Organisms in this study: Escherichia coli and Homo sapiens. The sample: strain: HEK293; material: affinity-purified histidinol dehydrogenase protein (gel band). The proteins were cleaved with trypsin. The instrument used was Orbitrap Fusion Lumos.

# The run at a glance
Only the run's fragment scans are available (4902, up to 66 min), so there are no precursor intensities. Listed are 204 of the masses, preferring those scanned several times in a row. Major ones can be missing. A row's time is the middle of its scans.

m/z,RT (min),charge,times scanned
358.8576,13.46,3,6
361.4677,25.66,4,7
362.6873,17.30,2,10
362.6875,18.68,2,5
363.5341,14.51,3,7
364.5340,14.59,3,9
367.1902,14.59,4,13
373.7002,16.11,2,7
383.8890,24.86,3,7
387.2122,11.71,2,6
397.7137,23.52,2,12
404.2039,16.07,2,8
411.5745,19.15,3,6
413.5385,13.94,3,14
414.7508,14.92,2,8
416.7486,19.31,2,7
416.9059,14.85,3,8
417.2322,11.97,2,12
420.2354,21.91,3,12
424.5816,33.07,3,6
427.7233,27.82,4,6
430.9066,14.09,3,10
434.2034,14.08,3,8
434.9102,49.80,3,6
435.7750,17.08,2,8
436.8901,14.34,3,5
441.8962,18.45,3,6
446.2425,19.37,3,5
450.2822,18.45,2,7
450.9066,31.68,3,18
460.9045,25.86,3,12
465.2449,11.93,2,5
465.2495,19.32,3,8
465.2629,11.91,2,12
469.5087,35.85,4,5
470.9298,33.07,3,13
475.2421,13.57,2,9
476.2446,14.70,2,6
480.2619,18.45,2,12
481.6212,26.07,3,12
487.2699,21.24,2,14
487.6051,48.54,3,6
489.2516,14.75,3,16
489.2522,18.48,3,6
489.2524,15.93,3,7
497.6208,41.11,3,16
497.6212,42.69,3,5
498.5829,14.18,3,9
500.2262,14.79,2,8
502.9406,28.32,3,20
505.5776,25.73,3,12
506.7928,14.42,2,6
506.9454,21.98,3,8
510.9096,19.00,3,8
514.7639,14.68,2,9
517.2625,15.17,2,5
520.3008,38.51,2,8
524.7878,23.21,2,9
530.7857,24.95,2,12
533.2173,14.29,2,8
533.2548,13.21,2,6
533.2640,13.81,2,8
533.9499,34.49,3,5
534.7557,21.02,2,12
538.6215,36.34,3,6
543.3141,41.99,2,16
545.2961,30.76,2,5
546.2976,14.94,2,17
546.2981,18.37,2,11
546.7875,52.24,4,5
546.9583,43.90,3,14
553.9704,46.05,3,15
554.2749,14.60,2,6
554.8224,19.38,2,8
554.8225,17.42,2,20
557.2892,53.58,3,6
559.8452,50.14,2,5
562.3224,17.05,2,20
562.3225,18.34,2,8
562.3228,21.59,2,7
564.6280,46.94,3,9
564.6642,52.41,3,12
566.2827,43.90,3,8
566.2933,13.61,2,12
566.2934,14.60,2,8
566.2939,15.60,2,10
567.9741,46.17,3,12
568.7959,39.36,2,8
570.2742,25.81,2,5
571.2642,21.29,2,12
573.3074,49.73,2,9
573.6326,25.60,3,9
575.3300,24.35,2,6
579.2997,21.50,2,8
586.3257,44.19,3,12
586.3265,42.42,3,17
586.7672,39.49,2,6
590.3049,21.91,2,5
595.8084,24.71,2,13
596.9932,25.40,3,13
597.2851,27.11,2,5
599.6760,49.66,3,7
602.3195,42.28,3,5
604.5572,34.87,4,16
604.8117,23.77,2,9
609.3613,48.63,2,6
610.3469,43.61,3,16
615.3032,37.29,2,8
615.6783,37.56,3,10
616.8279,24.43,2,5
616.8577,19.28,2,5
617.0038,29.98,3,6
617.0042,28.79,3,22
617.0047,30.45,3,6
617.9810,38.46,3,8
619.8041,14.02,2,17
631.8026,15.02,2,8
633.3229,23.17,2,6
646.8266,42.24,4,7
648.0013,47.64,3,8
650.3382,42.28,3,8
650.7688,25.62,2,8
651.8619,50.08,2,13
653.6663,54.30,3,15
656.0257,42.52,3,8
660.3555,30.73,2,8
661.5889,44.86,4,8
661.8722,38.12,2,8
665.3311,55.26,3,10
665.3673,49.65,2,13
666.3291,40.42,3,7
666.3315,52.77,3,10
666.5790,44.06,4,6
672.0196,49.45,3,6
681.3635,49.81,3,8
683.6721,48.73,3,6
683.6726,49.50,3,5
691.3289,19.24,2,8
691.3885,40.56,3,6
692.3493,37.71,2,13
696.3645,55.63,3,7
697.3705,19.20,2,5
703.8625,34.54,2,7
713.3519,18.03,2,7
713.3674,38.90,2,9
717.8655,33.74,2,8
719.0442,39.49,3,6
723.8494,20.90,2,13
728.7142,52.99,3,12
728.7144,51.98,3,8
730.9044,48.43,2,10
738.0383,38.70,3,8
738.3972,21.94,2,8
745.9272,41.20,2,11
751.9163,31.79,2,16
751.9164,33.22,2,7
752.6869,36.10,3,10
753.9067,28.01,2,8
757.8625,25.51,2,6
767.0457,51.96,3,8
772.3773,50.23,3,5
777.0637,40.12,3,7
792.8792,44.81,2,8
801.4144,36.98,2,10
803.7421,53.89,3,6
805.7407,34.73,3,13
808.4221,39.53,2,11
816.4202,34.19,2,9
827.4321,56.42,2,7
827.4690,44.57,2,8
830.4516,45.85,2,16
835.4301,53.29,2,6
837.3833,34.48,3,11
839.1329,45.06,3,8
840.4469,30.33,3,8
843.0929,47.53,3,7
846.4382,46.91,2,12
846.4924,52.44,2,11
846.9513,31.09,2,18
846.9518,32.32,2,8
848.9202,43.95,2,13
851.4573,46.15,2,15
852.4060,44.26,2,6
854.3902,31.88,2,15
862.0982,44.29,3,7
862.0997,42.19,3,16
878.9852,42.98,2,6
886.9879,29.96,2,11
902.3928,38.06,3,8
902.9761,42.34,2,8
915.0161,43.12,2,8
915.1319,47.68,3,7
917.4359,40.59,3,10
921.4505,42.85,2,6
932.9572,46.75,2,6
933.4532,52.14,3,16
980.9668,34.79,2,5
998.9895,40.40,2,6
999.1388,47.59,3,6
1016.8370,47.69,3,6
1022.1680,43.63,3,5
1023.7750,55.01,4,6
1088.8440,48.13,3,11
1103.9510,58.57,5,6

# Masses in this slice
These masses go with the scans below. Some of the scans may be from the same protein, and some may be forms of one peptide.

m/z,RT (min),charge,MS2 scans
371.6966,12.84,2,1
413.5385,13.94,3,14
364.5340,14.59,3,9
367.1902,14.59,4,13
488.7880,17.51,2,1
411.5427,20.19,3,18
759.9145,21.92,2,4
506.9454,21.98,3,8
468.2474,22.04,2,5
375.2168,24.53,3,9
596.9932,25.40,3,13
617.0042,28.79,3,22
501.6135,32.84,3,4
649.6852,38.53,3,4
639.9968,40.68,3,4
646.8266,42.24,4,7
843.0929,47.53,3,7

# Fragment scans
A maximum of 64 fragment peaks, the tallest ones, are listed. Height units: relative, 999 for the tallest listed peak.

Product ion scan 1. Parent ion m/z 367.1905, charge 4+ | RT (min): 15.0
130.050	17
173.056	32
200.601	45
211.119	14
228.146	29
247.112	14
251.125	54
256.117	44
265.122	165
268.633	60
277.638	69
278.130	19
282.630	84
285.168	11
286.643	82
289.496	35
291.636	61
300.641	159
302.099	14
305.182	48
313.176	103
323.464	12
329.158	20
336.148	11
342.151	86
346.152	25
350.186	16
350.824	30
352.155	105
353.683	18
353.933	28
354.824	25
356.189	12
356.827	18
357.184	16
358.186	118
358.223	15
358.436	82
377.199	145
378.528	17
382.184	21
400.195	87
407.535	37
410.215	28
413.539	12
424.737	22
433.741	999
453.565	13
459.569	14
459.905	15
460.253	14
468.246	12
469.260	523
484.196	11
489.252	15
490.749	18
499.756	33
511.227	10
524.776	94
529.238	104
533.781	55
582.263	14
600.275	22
Top hit: ARGDEALREYSAK
Certainty: high, 99%
From: Histidinol dehydrogenase (hisD, P06988, Escherichia coli)
Explained peaks:
mz,ion
305.182,y3
468.246,y4
377.199,y6 2+
433.741,y7 2+
289.496,y7 3+
469.260,y8 2+
313.176,y8 3+
533.781,y9 2+
356.189,y9 3+
413.539,y11 3+
228.146,b2
285.168,b3
400.195,b4
200.601,b4 2+
529.238,b5
265.122,b5 2+
600.275,b6
300.641,b6 2+
357.184,b7 2+
499.756,b9 2+
424.737,y7-H2O 2+
460.253,y8-H2O 2+
524.776,y9-H2O 2+
211.119,b2-NH3
382.184,b4-H2O
511.227,b5-H2O
256.117,b5-H2O 2+
582.263,b6-H2O
291.636,b6-H2O 2+
490.749,b9-H2O 2+
489.252,precursor 3+
173.056,int GD
302.099,int GDE
329.158,int RGD

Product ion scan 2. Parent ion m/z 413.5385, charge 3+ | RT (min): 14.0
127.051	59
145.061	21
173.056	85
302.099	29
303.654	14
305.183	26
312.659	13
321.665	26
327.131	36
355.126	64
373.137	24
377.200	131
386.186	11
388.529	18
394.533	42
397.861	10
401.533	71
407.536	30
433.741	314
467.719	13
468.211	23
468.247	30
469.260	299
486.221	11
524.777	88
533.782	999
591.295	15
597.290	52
Against scan 1, this peptide measures about 227.14 Da lighter. Recurring here: that scan's y3, y4, y6 2+, y7 2+, y8 2+ and y9 2+. Moved by the same mass, divided by the ion's charge: that scan's b4 to 173.056 (b2 here), b5 to 302.099 (b3 here), b6 to 373.137 (b4 here), b9 2+ to 386.186 (b7 2+ here).
Top hit: GDEALREYSAK
Certainty: high, 99%
From: Histidinol dehydrogenase (hisD, P06988, Escherichia coli)
Explained peaks:
mz,ion
305.183,y3
468.247,y4
597.290,y5
377.200,y6 2+
433.741,y7 2+
469.260,y8 2+
533.782,y9 2+
591.295,y10 2+
394.533,y10 3+
173.056,b2
302.099,b3
373.137,b4
486.221,b5
321.665,b6 2+
386.186,b7 2+
467.719,b8 2+
524.777,y9-H2O 2+
355.126,b4-H2O
468.211,b5-H2O
312.659,b6-H2O 2+
145.061,a2
407.536,precursor-H2O 3+

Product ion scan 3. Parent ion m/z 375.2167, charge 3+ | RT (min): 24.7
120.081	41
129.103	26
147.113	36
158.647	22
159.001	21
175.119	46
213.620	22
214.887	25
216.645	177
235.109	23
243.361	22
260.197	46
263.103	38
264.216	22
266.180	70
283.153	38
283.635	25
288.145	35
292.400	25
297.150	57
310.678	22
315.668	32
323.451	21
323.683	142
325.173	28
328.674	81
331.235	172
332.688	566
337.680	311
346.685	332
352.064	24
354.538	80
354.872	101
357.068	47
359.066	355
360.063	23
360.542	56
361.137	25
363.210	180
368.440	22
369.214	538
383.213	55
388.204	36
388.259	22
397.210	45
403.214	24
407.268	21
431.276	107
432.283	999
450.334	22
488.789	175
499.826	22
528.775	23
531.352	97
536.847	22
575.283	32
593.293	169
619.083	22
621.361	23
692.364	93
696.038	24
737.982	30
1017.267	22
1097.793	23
Top hit: FDKTTVTALK
Certainty: high, 99%
From: Histidinol dehydrogenase (hisD, P06988, Escherichia coli)
Explained peaks:
mz,ion
147.113,y1
260.197,y2
331.235,y3
432.283,y4
216.645,y4 2+
531.352,y5
266.180,y5 2+
431.276,y8 2+
488.789,y9 2+
263.103,b2
593.293,b5
297.150,b5 2+
692.364,b6
346.685,b6 2+
397.210,b7 2+
129.103,y1-H2O
575.283,b5-H2O
288.145,b5-H2O 2+
337.680,b6-H2O 2+
388.204,b7-H2O 2+
235.109,a2
369.214,precursor-H2O 3+
403.214,int TTVT
120.081,imm F

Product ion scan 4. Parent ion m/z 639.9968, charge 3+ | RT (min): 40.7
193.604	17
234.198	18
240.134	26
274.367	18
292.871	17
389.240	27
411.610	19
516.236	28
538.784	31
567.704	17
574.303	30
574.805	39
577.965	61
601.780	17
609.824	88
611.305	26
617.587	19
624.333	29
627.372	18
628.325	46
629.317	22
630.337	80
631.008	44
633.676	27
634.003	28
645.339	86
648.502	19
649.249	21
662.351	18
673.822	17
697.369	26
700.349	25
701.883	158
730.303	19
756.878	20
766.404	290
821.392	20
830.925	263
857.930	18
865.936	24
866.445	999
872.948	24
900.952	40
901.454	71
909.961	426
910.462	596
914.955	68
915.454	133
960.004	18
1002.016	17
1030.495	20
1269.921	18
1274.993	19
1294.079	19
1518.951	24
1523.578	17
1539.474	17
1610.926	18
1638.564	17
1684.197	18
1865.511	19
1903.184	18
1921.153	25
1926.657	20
Top hit: VSAEEIAAASERLSDELK
Certainty: high, 99%
From: Histidinol dehydrogenase (hisD, P06988, Escherichia coli)
Explained peaks:
mz,ion
389.240,y3
538.784,y9 2+
574.303,y10 2+
609.824,y11 2+
645.339,y12 2+
701.883,y13 2+
766.404,y14 2+
830.925,y15 2+
866.445,y16 2+
577.965,y16 3+
909.961,y17 2+
516.236,b5
629.317,b6
700.349,b7
857.930,y16-NH3 2+
900.952,y17-H2O 2+
901.454,y17-NH3 2+
240.134,b3-H2O
611.305,b6-H2O
821.392,b16-NH3 2+
634.003,precursor-H2O 3+
574.805,y10 2+ isotope
910.462,y17 2+ isotope

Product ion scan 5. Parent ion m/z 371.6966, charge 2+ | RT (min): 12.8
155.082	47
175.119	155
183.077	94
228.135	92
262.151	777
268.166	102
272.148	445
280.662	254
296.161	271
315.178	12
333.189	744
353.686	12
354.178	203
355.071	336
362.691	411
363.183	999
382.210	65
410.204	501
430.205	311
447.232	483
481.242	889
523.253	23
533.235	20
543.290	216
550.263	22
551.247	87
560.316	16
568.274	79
Top hit: [-17.0265]-QALNASR
Certainty: high, 98%
From: Histidinol dehydrogenase (hisD, P06988, Escherichia coli)
Explained peaks:
mz,ion
175.119,y1
262.151,y2
333.189,y3
447.232,y4
560.316,y5
280.662,y5 2+
183.077,b2
296.161,b3
410.204,b4
481.242,b5
568.274,b6
315.178,y3-H2O
430.205,y4-NH3
543.290,y5-NH3
272.148,y5-NH3 2+
550.263,b6-H2O
551.247,b6-NH3
155.082,a2
268.166,a3
382.210,a4
362.691,precursor-H2O 2+
363.183,precursor-NH3 2+
228.135,int LN

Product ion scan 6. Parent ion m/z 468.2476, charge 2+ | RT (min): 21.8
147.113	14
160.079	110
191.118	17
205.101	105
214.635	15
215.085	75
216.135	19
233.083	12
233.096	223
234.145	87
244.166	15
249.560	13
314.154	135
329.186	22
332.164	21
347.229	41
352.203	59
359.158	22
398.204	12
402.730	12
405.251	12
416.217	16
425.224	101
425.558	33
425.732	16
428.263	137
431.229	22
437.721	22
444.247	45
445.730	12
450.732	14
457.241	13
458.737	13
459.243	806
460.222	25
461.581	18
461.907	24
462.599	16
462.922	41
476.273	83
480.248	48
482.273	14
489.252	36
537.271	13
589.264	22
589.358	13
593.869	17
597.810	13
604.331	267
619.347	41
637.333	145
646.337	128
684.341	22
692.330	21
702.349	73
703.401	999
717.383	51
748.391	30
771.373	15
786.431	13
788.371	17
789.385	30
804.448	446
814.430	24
Top hit: MTVQELSK
Certainty: high, 99%
From: Histidinol dehydrogenase (hisD, P06988, Escherichia coli)
Explained peaks:
mz,ion
147.113,y1
234.145,y2
347.229,y3
476.273,y4
604.331,y5
703.401,y6
352.203,y6 2+
804.448,y7
402.730,y7 2+
233.096,b2
332.164,b3
460.222,b4
589.264,b5
702.349,b6
789.385,b7
216.135,y2-H2O
786.431,y7-H2O
215.085,b2-H2O
314.154,b3-H2O
684.341,b6-H2O
771.373,b7-H2O
205.101,a2
459.243,precursor-H2O 2+
329.186,int TVQ

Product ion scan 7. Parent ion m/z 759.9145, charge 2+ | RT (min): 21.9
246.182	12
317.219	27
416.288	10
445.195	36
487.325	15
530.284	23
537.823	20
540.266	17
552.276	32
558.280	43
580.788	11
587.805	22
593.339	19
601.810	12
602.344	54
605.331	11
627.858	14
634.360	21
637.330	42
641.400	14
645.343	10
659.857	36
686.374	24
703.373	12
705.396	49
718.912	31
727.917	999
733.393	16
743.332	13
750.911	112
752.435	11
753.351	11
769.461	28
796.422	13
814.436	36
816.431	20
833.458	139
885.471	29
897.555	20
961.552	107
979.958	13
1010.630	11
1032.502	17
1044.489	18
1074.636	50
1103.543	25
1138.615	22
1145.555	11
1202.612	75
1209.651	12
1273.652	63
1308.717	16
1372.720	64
Top hit: LSDELKQAM[+15.9949]AVAVK
Certainty: high, 99%
From: Histidinol dehydrogenase (hisD, P06988, Escherichia coli)
Explained peaks:
mz,ion
246.182,y2
317.219,y3
416.288,y4
487.325,y5
634.360,y6
705.396,y7
833.458,y8
961.552,y9
1074.636,y10
537.823,y10 2+
602.344,y11 2+
659.857,y12 2+
703.373,y13 2+
445.195,b4
558.280,b5
686.374,b6
814.436,b7
885.471,b8
1032.502,b9
1103.543,b10
552.276,b10 2+
1202.612,b11
601.810,b11 2+
1273.652,b12
637.330,b12 2+
1372.720,b13
641.400,y7-CH4SO
769.461,y8-CH4SO
816.431,y8-NH3
897.555,y9-CH4SO
1010.630,y10-CH4SO
593.339,y11-H2O 2+
627.858,y12-CH4SO 2+
540.266,b5-H2O
796.422,b7-H2O
1138.615,b11-CH4SO
1209.651,b12-CH4SO
1308.717,b13-CH4SO
530.284,a5
727.917,precursor-CH4SO 2+
750.911,precursor-H2O 2+

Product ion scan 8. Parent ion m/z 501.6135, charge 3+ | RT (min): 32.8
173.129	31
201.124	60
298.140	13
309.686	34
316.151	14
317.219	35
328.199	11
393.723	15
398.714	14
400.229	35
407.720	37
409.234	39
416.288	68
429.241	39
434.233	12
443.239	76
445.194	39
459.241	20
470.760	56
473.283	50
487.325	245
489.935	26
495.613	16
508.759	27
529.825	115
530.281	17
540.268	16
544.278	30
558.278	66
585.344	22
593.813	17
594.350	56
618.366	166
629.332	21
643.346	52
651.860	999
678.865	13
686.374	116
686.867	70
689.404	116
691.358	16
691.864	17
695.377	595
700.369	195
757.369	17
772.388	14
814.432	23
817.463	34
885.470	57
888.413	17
Relative to scan 7, this peptide measures about 16.00 Da lighter. Recurring here: that scan's b4, b5, b6, b7, b8, y3, y4 and y5. Shifted by that mass, divided by the ion's charge: scan 7's b10 2+ to 544.278, b11 2+ to 593.813, b12 2+ to 629.332, y6 to 618.366, y7 to 689.404.
Top hit: LSDELKQAMAVAVK
Certainty: high, 99%
From: Histidinol dehydrogenase (hisD, P06988, Escherichia coli)
Explained peaks:
mz,ion
317.219,y3
416.288,y4
487.325,y5
618.366,y6
309.686,y6 2+
689.404,y7
817.463,y8
409.234,y8 2+
473.283,y9 2+
529.825,y10 2+
594.350,y11 2+
651.860,y12 2+
695.377,y13 2+
201.124,b2
316.151,b3
445.194,b4
558.278,b5
686.374,b6
814.432,b7
407.720,b7 2+
885.470,b8
443.239,b8 2+
508.759,b9 2+
544.278,b10 2+
593.813,b11 2+
629.332,b12 2+
678.865,b13 2+
585.344,y11-H2O 2+
643.346,y12-NH3 2+
686.867,y13-NH3 2+
298.140,b3-H2O
540.268,b5-H2O
398.714,b7-H2O 2+
434.233,b8-H2O 2+
173.129,a2
530.281,a5
495.613,precursor-H2O 3+
328.199,int KQA
459.241,int KQAM

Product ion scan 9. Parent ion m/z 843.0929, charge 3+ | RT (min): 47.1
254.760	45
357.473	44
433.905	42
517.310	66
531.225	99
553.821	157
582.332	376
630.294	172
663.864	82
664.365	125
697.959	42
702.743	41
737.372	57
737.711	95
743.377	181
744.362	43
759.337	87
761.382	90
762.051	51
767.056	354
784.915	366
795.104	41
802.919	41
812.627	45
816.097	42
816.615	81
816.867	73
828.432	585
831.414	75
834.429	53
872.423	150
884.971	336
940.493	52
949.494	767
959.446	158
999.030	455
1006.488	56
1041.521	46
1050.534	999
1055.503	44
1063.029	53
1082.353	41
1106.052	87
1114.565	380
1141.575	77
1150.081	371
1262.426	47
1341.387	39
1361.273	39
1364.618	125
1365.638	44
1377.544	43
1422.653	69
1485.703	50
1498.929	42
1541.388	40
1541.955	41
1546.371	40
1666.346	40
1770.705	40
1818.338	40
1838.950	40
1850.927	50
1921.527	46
Top hit: DLAQCVEISNQYGPEHLIIQTR
Certainty: high, 99%
From: Histidinol dehydrogenase (hisD, P06988, Escherichia coli)
Explained peaks:
mz,ion
517.310,y4
553.821,y9 2+
582.332,y10 2+
663.864,y11 2+
784.915,y13 2+
828.432,y14 2+
884.971,y15 2+
949.494,y16 2+
999.030,y17 2+
1050.534,y18 2+
1114.565,y19 2+
743.377,y19 3+
1150.081,y20 2+
767.056,y20 3+
531.225,b5
630.294,b6
759.337,b7
872.423,b8
959.446,b9
1364.618,b12
940.493,y16-H2O 2+
1041.521,y18-H2O 2+
1106.052,y19-NH3 2+
1141.575,y20-NH3 2+
664.365,y11 2+ isotope
1365.638,b12 isotope

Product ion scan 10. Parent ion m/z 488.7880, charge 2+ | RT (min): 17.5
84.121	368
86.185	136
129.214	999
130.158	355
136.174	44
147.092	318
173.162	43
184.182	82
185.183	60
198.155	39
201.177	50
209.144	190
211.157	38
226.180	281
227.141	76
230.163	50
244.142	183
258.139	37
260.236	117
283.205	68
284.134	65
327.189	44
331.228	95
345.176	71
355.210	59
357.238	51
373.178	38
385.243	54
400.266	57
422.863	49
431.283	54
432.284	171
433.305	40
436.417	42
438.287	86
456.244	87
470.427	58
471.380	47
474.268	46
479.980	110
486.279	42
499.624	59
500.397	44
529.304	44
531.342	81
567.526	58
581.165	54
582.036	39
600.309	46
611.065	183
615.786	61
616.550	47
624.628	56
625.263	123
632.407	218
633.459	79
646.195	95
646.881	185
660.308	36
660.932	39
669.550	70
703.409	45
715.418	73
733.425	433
Compared with scan 3, this peptide measures about 147.07 Da lighter. Recurring here: scan 3's y3, y4, y5 and y8 2+.
Top hit: DKTTVTALK
Certainty: high, 99%
From: Histidinol dehydrogenase (hisD, P06988, Escherichia coli)
Explained peaks:
mz,ion
331.228,y3
432.284,y4
531.342,y5
632.407,y6
733.425,y7
431.283,y8 2+
345.176,b3
715.418,y7-H2O

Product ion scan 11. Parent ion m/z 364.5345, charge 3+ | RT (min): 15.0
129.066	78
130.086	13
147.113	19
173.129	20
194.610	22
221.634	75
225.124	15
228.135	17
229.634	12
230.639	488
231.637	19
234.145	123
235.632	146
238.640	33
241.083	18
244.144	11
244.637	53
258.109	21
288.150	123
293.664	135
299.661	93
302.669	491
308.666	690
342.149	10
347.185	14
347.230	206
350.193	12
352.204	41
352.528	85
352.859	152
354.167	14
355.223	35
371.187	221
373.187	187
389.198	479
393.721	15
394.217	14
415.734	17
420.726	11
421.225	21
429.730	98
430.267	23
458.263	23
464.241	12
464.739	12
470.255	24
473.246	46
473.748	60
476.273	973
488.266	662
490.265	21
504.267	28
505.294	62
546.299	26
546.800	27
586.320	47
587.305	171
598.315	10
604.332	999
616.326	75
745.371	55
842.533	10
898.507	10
Compared with scan 6, this peptide measures about 156.10 Da heavier. The peaks in common include scan 6's y1, y2, y3, y4, y5 and y6 2+. Moved by the same mass: that scan's b2 to 389.198 (b3 here), b3 to 488.266 (b4 here), b4 to 616.326 (b5 here), b5 to 745.371 (b6 here).
Top hit: RMTVQELSK
Certainty: high, 99%
From: Histidinol dehydrogenase (hisD, P06988, Escherichia coli)
Explained peaks:
mz,ion
147.113,y1
234.145,y2
347.230,y3
476.273,y4
238.640,y4 2+
604.332,y5
302.669,y5 2+
352.204,y6 2+
288.150,b2
389.198,b3
488.266,b4
244.637,b4 2+
616.326,b5
308.666,b5 2+
745.371,b6
373.187,b6 2+
429.730,b7 2+
473.246,b8 2+
130.086,y1-NH3
458.263,y4-H2O
229.634,y4-H2O 2+
586.320,y5-H2O
587.305,y5-NH3
293.664,y5-H2O 2+
393.721,y7-H2O 2+
394.217,y7-NH3 2+
371.187,b3-H2O
470.255,b4-H2O
235.632,b4-H2O 2+
598.315,b5-H2O
299.661,b5-H2O 2+
420.726,b7-H2O 2+
464.241,b8-H2O 2+
546.299,precursor 2+
228.135,int VQ
258.109,int QE
464.739,b8-H2O 2+ isotope
546.800,precursor 2+ isotope

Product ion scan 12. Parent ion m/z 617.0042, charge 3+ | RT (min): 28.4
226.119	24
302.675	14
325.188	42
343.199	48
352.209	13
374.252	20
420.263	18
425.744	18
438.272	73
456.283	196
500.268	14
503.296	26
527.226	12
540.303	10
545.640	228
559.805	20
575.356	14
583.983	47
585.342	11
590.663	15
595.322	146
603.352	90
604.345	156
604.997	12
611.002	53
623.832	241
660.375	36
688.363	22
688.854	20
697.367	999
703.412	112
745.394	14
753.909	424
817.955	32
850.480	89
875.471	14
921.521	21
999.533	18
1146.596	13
Top hit: VDKIFGPGNAFVTEAKR
Certainty: high, 99%
From: Histidinol dehydrogenase (hisD, P06988, Escherichia coli)
Explained peaks:
mz,ion
374.252,y3
503.296,y4
604.345,y5
302.675,y5 2+
703.412,y6
352.209,y6 2+
850.480,y7
425.744,y7 2+
921.521,y8
595.322,y11 2+
623.832,y12 2+
697.367,y13 2+
753.909,y14 2+
817.955,y15 2+
545.640,y15 3+
875.471,y16 2+
583.983,y16 3+
343.199,b3
456.283,b4
603.352,b5
660.375,b6
999.533,b10
500.268,b10 2+
1146.596,b11
688.363,y13-H2O 2+
688.854,y13-NH3 2+
745.394,y14-NH3 2+
325.188,b3-H2O
438.272,b4-H2O
585.342,b5-H2O
575.356,a5
611.002,precursor-H2O 3+

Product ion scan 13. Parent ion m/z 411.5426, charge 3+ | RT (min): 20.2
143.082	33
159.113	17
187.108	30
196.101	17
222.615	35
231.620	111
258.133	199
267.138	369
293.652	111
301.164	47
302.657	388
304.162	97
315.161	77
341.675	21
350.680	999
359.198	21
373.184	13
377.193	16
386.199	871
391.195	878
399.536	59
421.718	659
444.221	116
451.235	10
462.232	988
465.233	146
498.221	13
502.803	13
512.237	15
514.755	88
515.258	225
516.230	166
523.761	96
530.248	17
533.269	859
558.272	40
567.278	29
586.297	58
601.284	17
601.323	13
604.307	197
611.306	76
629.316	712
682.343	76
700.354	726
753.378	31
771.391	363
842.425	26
Compared with scan 4, the neutral mass is about 685.36 Da lighter. Shared peaks include scan 4's b5, b6 and b7. Shifted by that mass, divided by the ion's charge: that scan's y9 2+ to 196.101 (y3 2+ here), y10 2+ to 231.620 (y4 2+ here), y11 2+ to 267.138 (y5 2+ here), y12 2+ to 302.657 (y6 2+ here), y13 2+ to 359.198 (y7 2+ here).
Top hit: VSAEEIAAASER
Certainty: high, 99%
From: Histidinol dehydrogenase (hisD, P06988, Escherichia coli)
Explained peaks:
mz,ion
304.162,y2
391.195,y3
196.101,y3 2+
462.232,y4
231.620,y4 2+
533.269,y5
267.138,y5 2+
604.307,y6
302.657,y6 2+
359.198,y7 2+
523.761,y10 2+
567.278,y11 2+
187.108,b2
516.230,b5
629.316,b6
700.354,b7
771.391,b8
842.425,b9
373.184,y3-H2O
444.221,y4-H2O
222.615,y4-H2O 2+
515.258,y5-H2O
258.133,y5-H2O 2+
586.297,y6-H2O
293.652,y6-H2O 2+
514.755,y10-H2O 2+
558.272,y11-H2O 2+
498.221,b5-H2O
611.306,b6-H2O
682.343,b7-H2O
753.378,b8-H2O
159.113,a2
601.323,a6
143.082,int AA

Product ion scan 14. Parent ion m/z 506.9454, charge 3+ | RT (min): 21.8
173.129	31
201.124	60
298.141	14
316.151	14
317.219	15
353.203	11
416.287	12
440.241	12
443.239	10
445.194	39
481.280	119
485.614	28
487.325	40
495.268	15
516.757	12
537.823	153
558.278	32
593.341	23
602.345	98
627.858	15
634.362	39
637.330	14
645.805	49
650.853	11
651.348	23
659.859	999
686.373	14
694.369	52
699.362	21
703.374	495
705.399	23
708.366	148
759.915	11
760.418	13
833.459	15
The same neutral mass as scan 7, at another charge and at about the same time. Shared peaks include scan 7's y5, y6, y7, y8, y10 2+, y11 2+, y12 2+ and y13 2+.
Top hit: LSDELKQAM[+15.9949]AVAVK
Certainty: high, 99%
From: Histidinol dehydrogenase (hisD, P06988, Escherichia coli)
Explained peaks:
mz,ion
317.219,y3
416.287,y4
487.325,y5
634.362,y6
705.399,y7
353.203,y7 2+
833.459,y8
481.280,y9 2+
537.823,y10 2+
602.345,y11 2+
659.859,y12 2+
440.241,y12 3+
703.374,y13 2+
201.124,b2
316.151,b3
445.194,b4
558.278,b5
686.373,b6
443.239,b8 2+
516.757,b9 2+
637.330,b12 2+
593.341,y11-H2O 2+
627.858,y12-CH4SO 2+
650.853,y12-H2O 2+
651.348,y12-NH3 2+
694.369,y13-H2O 2+
298.141,b3-H2O
173.129,a2
485.614,precursor-CH4SO 3+
759.915,precursor 2+
760.418,precursor 2+ isotope

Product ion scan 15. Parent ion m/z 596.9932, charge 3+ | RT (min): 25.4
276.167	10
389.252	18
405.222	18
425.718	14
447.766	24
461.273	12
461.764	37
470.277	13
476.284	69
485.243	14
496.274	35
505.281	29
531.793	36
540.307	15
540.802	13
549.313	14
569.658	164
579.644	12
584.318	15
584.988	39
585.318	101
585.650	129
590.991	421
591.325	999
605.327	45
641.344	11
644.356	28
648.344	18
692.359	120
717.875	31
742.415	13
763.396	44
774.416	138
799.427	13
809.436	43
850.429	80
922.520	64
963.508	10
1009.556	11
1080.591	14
Top hit: QLLM[+15.9949]RPAISASESITR
Certainty: high, 99%
From: Histidinol dehydrogenase (hisD, P06988, Escherichia coli)
Explained peaks:
mz,ion
276.167,y2
389.252,y3
476.284,y4
605.327,y5
692.359,y6
763.396,y7
850.429,y8
425.718,y8 2+
963.508,y9
644.356,y12 2+
717.875,y13 2+
774.416,y14 2+
470.277,b8 2+
549.313,b10 2+
742.415,y14-CH4SO 2+
485.243,b4-NH3
641.344,b5-NH3
809.436,b7-NH3
405.222,b7-NH3 2+
922.520,b8-NH3
461.273,b8-H2O 2+
461.764,b8-NH3 2+
1009.556,b9-NH3
505.281,b9-NH3 2+
1080.591,b10-NH3
540.307,b10-H2O 2+
540.802,b10-NH3 2+
584.318,b11-NH3 2+
648.344,b12-H2O 2+
590.991,precursor-H2O 3+
591.325,precursor-NH3 3+

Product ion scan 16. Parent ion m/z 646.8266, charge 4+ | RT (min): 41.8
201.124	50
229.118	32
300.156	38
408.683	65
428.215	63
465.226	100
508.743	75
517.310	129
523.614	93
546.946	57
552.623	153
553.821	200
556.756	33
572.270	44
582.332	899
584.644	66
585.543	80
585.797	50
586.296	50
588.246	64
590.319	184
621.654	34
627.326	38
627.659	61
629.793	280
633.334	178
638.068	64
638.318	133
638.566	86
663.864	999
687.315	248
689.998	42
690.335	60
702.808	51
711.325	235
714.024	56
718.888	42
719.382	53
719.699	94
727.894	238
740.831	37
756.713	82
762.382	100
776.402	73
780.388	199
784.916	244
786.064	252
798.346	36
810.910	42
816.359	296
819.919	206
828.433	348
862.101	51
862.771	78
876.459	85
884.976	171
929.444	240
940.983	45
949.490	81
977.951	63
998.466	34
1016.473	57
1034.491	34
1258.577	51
Relative to scan 9, the neutral mass is about 57.02 Da heavier. Shared peaks include that scan's y4, y9 2+, y10 2+, y11 2+, y13 2+, y14 2+, y15 2+ and y16 2+. Shifted by that mass: that scan's b5 to 588.246, b6 to 687.315, b7 to 816.359, b8 to 929.444, b9 to 1016.473.
Top hit: DLAQC[+57.0215]VEISNQYGPEHLIIQTR
Certainty: high, 99%
From: Histidinol dehydrogenase (hisD, P06988, Escherichia coli)
Explained peaks:
mz,ion
517.310,y4
553.821,y9 2+
582.332,y10 2+
663.864,y11 2+
727.894,y12 2+
784.916,y13 2+
523.614,y13 3+
828.433,y14 2+
552.623,y14 3+
884.976,y15 2+
590.319,y15 3+
949.490,y16 2+
633.334,y16 3+
719.699,y18 3+
762.382,y19 3+
786.064,y20 3+
229.118,b2
300.156,b3
428.215,b4
588.246,b5
687.315,b6
816.359,b7
929.444,b8
1016.473,b9
1258.577,b11
977.951,b17 2+
1034.491,b18 2+
718.888,y12-H2O 2+
719.382,y12-NH3 2+
776.402,y13-NH3 2+
819.919,y14-NH3 2+
876.459,y15-NH3 2+
940.983,y16-NH3 2+
798.346,b7-H2O
998.466,b9-H2O
201.124,a2
862.101,precursor 3+

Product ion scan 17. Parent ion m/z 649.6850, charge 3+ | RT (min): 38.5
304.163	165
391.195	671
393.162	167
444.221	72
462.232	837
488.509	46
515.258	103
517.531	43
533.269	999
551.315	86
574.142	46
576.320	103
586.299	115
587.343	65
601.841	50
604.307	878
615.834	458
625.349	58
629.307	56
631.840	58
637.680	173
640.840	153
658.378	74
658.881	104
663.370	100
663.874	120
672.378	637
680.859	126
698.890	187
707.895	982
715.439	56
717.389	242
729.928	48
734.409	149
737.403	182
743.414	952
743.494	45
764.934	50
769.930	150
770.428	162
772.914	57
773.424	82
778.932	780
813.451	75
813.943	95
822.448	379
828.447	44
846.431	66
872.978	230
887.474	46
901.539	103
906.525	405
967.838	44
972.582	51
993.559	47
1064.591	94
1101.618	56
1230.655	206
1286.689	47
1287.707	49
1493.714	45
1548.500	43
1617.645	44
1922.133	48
Against scan 13, this peptide measures about 714.43 Da heavier. The peaks in common include that scan's y2, y3, y4, y5 and y6. Shifted by that mass: that scan's b2 to 901.539 (b9 here), b5 to 1230.655 (b12 here).
Top hit: TTVTALKVSAEEIAAASER
Certainty: high, 99%
From: Histidinol dehydrogenase (hisD, P06988, Escherichia coli)
Explained peaks:
mz,ion
304.163,y2
391.195,y3
462.232,y4
533.269,y5
604.307,y6
717.389,y7
846.431,y8
680.859,y13 2+
737.403,y14 2+
772.914,y15 2+
872.978,y17 2+
587.343,b6
715.439,b7
901.539,b9
972.582,b10
1101.618,b11
551.315,b11 2+
1230.655,b12
615.834,b12 2+
672.378,b13 2+
707.895,b14 2+
743.414,b15 2+
778.932,b16 2+
822.448,b17 2+
444.221,y4-H2O
515.258,y5-H2O
586.299,y6-H2O
663.370,b13-H2O 2+
698.890,b14-H2O 2+
734.409,b15-H2O 2+
769.930,b16-H2O 2+
813.451,b17-H2O 2+
813.943,b17-NH3 2+
663.874,b13-H2O 2+ isotope
770.428,b16-H2O 2+ isotope
773.424,y15 2+ isotope

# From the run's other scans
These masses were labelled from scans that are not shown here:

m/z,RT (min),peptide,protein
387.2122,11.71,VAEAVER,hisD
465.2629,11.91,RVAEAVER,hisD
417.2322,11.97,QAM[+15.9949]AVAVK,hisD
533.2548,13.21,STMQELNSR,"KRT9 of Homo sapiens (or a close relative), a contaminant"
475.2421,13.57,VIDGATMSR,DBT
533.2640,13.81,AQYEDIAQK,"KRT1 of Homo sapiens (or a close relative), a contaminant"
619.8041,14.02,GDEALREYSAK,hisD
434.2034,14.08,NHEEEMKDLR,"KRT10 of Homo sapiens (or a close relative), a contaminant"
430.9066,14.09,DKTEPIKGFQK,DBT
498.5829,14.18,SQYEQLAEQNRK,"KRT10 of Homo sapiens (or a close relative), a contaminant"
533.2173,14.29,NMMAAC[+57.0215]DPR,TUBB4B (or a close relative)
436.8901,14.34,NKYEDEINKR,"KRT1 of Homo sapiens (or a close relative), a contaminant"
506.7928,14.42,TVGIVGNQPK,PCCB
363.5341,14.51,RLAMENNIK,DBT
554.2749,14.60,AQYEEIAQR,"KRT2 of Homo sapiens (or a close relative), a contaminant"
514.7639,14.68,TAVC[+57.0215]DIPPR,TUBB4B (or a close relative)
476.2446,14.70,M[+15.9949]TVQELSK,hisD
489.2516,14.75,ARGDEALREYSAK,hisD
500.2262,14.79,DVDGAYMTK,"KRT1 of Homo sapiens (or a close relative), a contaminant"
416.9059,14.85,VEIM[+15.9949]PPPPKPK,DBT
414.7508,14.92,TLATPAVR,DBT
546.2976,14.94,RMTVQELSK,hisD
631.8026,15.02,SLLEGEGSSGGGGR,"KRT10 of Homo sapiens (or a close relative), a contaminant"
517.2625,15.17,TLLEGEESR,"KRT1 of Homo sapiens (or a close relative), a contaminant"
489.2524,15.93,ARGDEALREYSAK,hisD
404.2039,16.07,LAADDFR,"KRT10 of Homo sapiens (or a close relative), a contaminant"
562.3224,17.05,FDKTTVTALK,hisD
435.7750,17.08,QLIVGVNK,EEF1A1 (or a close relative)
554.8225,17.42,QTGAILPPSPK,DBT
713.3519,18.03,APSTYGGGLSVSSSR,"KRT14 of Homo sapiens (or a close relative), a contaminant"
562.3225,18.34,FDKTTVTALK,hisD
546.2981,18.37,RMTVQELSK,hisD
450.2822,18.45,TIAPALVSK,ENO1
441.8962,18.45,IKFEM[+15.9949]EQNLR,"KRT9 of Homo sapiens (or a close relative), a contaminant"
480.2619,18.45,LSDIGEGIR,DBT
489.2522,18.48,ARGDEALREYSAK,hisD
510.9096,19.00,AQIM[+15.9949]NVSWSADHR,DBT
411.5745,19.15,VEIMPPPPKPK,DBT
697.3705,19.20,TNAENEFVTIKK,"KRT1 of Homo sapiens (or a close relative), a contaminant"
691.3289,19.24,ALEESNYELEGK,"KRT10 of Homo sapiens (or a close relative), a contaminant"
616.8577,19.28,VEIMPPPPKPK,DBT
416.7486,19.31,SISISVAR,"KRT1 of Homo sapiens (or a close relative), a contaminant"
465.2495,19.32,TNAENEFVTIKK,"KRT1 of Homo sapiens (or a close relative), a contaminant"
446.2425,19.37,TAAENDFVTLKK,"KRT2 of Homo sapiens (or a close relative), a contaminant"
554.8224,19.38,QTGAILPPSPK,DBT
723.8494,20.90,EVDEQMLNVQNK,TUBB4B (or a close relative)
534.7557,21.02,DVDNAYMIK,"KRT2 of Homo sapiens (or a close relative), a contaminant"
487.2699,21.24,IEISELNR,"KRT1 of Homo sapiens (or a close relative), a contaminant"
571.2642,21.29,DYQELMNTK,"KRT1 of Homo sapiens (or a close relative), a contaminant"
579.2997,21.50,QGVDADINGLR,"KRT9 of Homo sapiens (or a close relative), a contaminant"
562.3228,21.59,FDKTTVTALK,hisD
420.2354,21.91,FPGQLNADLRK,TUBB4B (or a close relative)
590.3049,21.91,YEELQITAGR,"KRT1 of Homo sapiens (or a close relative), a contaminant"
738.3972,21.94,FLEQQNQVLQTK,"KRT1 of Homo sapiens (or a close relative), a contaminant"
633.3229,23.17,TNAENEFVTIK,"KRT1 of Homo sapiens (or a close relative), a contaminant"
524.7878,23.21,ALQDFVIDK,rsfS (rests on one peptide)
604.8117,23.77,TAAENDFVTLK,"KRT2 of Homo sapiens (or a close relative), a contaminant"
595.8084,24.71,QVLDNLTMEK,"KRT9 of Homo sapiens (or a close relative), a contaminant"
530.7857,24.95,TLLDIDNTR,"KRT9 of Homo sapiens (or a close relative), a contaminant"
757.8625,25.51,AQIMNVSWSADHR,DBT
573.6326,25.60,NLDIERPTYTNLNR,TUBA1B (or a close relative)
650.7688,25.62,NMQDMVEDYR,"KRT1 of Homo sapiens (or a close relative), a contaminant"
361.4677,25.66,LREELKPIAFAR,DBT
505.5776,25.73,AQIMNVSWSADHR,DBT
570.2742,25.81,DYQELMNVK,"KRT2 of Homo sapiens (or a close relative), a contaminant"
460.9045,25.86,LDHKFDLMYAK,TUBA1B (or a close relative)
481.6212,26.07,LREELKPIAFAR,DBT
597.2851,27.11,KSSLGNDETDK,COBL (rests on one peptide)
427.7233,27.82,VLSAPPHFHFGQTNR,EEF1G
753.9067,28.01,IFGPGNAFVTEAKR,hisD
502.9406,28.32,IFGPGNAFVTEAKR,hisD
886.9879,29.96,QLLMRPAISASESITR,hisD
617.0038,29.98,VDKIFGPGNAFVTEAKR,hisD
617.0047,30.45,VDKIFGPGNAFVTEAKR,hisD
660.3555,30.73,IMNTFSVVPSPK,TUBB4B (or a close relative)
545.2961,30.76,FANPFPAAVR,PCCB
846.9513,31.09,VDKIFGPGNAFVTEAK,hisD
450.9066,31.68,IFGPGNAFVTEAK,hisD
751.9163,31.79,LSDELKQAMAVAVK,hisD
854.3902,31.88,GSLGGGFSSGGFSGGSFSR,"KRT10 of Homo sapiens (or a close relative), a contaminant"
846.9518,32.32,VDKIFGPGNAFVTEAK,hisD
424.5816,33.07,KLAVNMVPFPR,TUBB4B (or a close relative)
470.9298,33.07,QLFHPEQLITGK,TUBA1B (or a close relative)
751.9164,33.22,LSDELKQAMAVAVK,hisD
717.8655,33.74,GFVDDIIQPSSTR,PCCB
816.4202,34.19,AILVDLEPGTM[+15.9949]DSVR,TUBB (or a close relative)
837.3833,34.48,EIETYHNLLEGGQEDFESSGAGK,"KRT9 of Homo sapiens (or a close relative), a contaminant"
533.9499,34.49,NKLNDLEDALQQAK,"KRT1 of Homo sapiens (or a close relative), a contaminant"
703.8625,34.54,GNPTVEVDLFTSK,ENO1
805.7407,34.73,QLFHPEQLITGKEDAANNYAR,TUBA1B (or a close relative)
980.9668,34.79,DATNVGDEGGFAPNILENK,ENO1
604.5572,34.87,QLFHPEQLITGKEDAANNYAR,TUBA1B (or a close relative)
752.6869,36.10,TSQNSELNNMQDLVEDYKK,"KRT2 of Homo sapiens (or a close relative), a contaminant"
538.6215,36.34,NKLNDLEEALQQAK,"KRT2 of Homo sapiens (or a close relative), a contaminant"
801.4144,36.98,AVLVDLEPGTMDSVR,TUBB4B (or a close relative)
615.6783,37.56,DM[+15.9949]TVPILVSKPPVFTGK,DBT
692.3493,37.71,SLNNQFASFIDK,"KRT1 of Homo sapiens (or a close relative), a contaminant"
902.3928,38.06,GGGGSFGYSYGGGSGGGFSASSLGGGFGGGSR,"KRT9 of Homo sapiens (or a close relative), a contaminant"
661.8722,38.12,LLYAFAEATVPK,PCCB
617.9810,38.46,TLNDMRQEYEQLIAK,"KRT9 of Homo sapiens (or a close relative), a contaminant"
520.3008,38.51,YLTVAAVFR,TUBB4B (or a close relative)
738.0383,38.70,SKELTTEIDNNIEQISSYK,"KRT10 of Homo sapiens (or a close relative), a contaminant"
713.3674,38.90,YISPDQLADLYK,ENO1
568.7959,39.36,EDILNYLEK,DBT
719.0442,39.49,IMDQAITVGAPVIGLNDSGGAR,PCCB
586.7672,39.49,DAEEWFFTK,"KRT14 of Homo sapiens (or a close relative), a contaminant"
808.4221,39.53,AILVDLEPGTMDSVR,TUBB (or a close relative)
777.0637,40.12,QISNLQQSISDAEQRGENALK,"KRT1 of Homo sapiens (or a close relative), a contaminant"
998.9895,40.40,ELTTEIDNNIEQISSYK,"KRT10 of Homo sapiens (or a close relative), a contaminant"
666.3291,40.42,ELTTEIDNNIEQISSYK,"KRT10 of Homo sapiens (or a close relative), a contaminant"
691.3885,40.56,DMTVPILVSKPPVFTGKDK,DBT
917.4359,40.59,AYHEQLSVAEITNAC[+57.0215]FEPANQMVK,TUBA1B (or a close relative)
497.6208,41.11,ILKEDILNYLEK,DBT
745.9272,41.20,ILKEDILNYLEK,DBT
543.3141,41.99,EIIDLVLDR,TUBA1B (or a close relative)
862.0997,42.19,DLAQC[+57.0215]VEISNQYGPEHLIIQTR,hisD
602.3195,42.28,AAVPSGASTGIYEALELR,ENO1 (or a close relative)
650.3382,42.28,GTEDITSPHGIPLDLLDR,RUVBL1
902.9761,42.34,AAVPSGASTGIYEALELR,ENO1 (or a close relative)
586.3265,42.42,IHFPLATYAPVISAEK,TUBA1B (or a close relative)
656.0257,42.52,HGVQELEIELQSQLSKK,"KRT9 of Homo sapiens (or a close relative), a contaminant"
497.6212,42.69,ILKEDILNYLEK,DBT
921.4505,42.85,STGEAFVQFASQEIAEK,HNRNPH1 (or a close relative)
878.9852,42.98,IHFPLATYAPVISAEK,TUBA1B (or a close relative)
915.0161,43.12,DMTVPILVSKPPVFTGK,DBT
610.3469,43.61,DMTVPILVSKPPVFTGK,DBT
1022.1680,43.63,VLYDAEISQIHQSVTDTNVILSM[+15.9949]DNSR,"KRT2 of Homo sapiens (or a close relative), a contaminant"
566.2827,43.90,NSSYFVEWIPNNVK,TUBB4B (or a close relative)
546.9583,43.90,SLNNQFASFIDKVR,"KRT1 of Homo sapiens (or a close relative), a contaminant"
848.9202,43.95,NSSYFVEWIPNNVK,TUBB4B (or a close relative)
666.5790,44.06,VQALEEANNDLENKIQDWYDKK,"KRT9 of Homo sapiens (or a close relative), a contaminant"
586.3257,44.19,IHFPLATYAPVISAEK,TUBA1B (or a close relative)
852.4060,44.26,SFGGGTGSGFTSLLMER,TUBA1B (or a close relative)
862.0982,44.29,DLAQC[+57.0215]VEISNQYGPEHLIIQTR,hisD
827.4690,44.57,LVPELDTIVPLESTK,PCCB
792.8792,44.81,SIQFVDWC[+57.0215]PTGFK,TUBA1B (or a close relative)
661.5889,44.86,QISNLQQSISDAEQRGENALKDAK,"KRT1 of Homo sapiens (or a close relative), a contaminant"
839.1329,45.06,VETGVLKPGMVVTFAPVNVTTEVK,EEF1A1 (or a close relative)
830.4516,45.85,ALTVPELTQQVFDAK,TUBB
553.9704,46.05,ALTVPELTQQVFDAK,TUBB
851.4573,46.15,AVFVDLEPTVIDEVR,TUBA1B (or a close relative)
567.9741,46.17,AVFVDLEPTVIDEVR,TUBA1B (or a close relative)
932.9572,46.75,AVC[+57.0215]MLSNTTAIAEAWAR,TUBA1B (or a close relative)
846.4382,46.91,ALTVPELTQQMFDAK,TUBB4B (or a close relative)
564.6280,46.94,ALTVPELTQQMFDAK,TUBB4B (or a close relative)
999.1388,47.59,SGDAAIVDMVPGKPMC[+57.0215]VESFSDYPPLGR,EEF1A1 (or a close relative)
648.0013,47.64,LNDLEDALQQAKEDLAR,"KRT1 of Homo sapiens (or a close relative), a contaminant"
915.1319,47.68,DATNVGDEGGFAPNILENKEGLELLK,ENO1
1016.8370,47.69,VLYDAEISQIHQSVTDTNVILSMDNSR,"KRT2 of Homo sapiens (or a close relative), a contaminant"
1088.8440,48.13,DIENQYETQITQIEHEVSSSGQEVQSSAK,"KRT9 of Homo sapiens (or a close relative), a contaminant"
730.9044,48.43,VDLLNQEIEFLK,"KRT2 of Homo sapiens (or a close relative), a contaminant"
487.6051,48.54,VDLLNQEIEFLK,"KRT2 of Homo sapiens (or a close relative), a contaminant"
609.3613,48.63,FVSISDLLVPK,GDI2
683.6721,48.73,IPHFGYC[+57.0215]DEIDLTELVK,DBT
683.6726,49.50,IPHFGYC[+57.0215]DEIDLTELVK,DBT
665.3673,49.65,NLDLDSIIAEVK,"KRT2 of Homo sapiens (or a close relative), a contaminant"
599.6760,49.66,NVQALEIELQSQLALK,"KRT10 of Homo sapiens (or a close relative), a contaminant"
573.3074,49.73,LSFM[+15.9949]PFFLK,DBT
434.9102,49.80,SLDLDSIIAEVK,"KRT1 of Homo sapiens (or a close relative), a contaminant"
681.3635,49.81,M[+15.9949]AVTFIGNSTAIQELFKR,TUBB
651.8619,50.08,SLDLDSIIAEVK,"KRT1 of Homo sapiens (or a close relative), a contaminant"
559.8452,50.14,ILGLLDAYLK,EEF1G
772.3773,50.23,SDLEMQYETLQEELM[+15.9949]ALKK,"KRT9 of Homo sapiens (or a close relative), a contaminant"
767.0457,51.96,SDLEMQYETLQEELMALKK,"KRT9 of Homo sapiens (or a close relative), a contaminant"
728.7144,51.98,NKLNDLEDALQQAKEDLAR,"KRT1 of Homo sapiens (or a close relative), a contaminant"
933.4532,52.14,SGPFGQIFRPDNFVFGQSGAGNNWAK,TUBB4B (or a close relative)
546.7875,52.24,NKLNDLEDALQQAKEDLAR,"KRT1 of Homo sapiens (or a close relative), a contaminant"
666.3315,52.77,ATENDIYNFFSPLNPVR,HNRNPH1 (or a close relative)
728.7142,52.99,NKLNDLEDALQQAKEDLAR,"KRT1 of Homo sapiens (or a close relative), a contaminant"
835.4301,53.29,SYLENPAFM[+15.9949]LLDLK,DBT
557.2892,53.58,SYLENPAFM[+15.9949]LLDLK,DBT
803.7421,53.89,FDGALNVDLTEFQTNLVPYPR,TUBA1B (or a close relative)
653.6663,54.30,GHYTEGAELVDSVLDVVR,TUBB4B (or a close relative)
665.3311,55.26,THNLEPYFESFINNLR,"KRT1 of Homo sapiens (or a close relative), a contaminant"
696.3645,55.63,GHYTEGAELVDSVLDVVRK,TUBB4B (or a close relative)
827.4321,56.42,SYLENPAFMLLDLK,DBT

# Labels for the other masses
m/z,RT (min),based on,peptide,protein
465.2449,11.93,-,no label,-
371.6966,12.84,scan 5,[-17.0265]-QALNASR,hisD
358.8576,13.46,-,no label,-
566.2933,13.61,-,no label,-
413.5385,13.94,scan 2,GDEALREYSAK,hisD
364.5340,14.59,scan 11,RMTVQELSK,hisD
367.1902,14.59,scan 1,ARGDEALREYSAK,hisD
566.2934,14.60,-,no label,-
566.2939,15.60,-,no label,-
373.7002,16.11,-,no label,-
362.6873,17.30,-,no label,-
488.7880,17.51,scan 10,DKTTVTALK,hisD
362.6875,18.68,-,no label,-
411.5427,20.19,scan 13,VSAEEIAAASER,hisD
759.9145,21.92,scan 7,LSDELKQAM[+15.9949]AVAVK,hisD
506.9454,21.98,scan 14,LSDELKQAM[+15.9949]AVAVK,hisD
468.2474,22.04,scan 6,MTVQELSK,hisD
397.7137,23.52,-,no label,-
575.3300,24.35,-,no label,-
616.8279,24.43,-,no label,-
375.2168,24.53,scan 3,FDKTTVTALK,hisD
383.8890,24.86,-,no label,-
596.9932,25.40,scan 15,QLLM[+15.9949]RPAISASESITR,hisD
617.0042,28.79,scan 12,VDKIFGPGNAFVTEAKR,hisD
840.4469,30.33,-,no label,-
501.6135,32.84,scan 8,LSDELKQAMAVAVK,hisD
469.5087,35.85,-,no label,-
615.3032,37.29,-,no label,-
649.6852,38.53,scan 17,TTVTALKVSAEEIAAASER,hisD
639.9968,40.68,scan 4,VSAEEIAAASERLSDELK,hisD
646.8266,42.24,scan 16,DLAQC[+57.0215]VEISNQYGPEHLIIQTR,hisD
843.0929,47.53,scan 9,DLAQCVEISNQYGPEHLIIQTR,hisD
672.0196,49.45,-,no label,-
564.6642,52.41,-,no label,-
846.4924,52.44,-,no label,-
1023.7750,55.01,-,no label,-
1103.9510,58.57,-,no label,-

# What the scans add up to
- Scans 1, 2, 3, 4, 5, 6, 7, 8, 9, 10, 11, 12, 13, 14, 15, 16 and 17: 14 peptides of Histidinol dehydrogenase (hisD, P06988, Escherichia coli). These scans cover residues 19-34, 45-93, 203-219, 300-306, 312-333 and 389-397 of its 434 residues.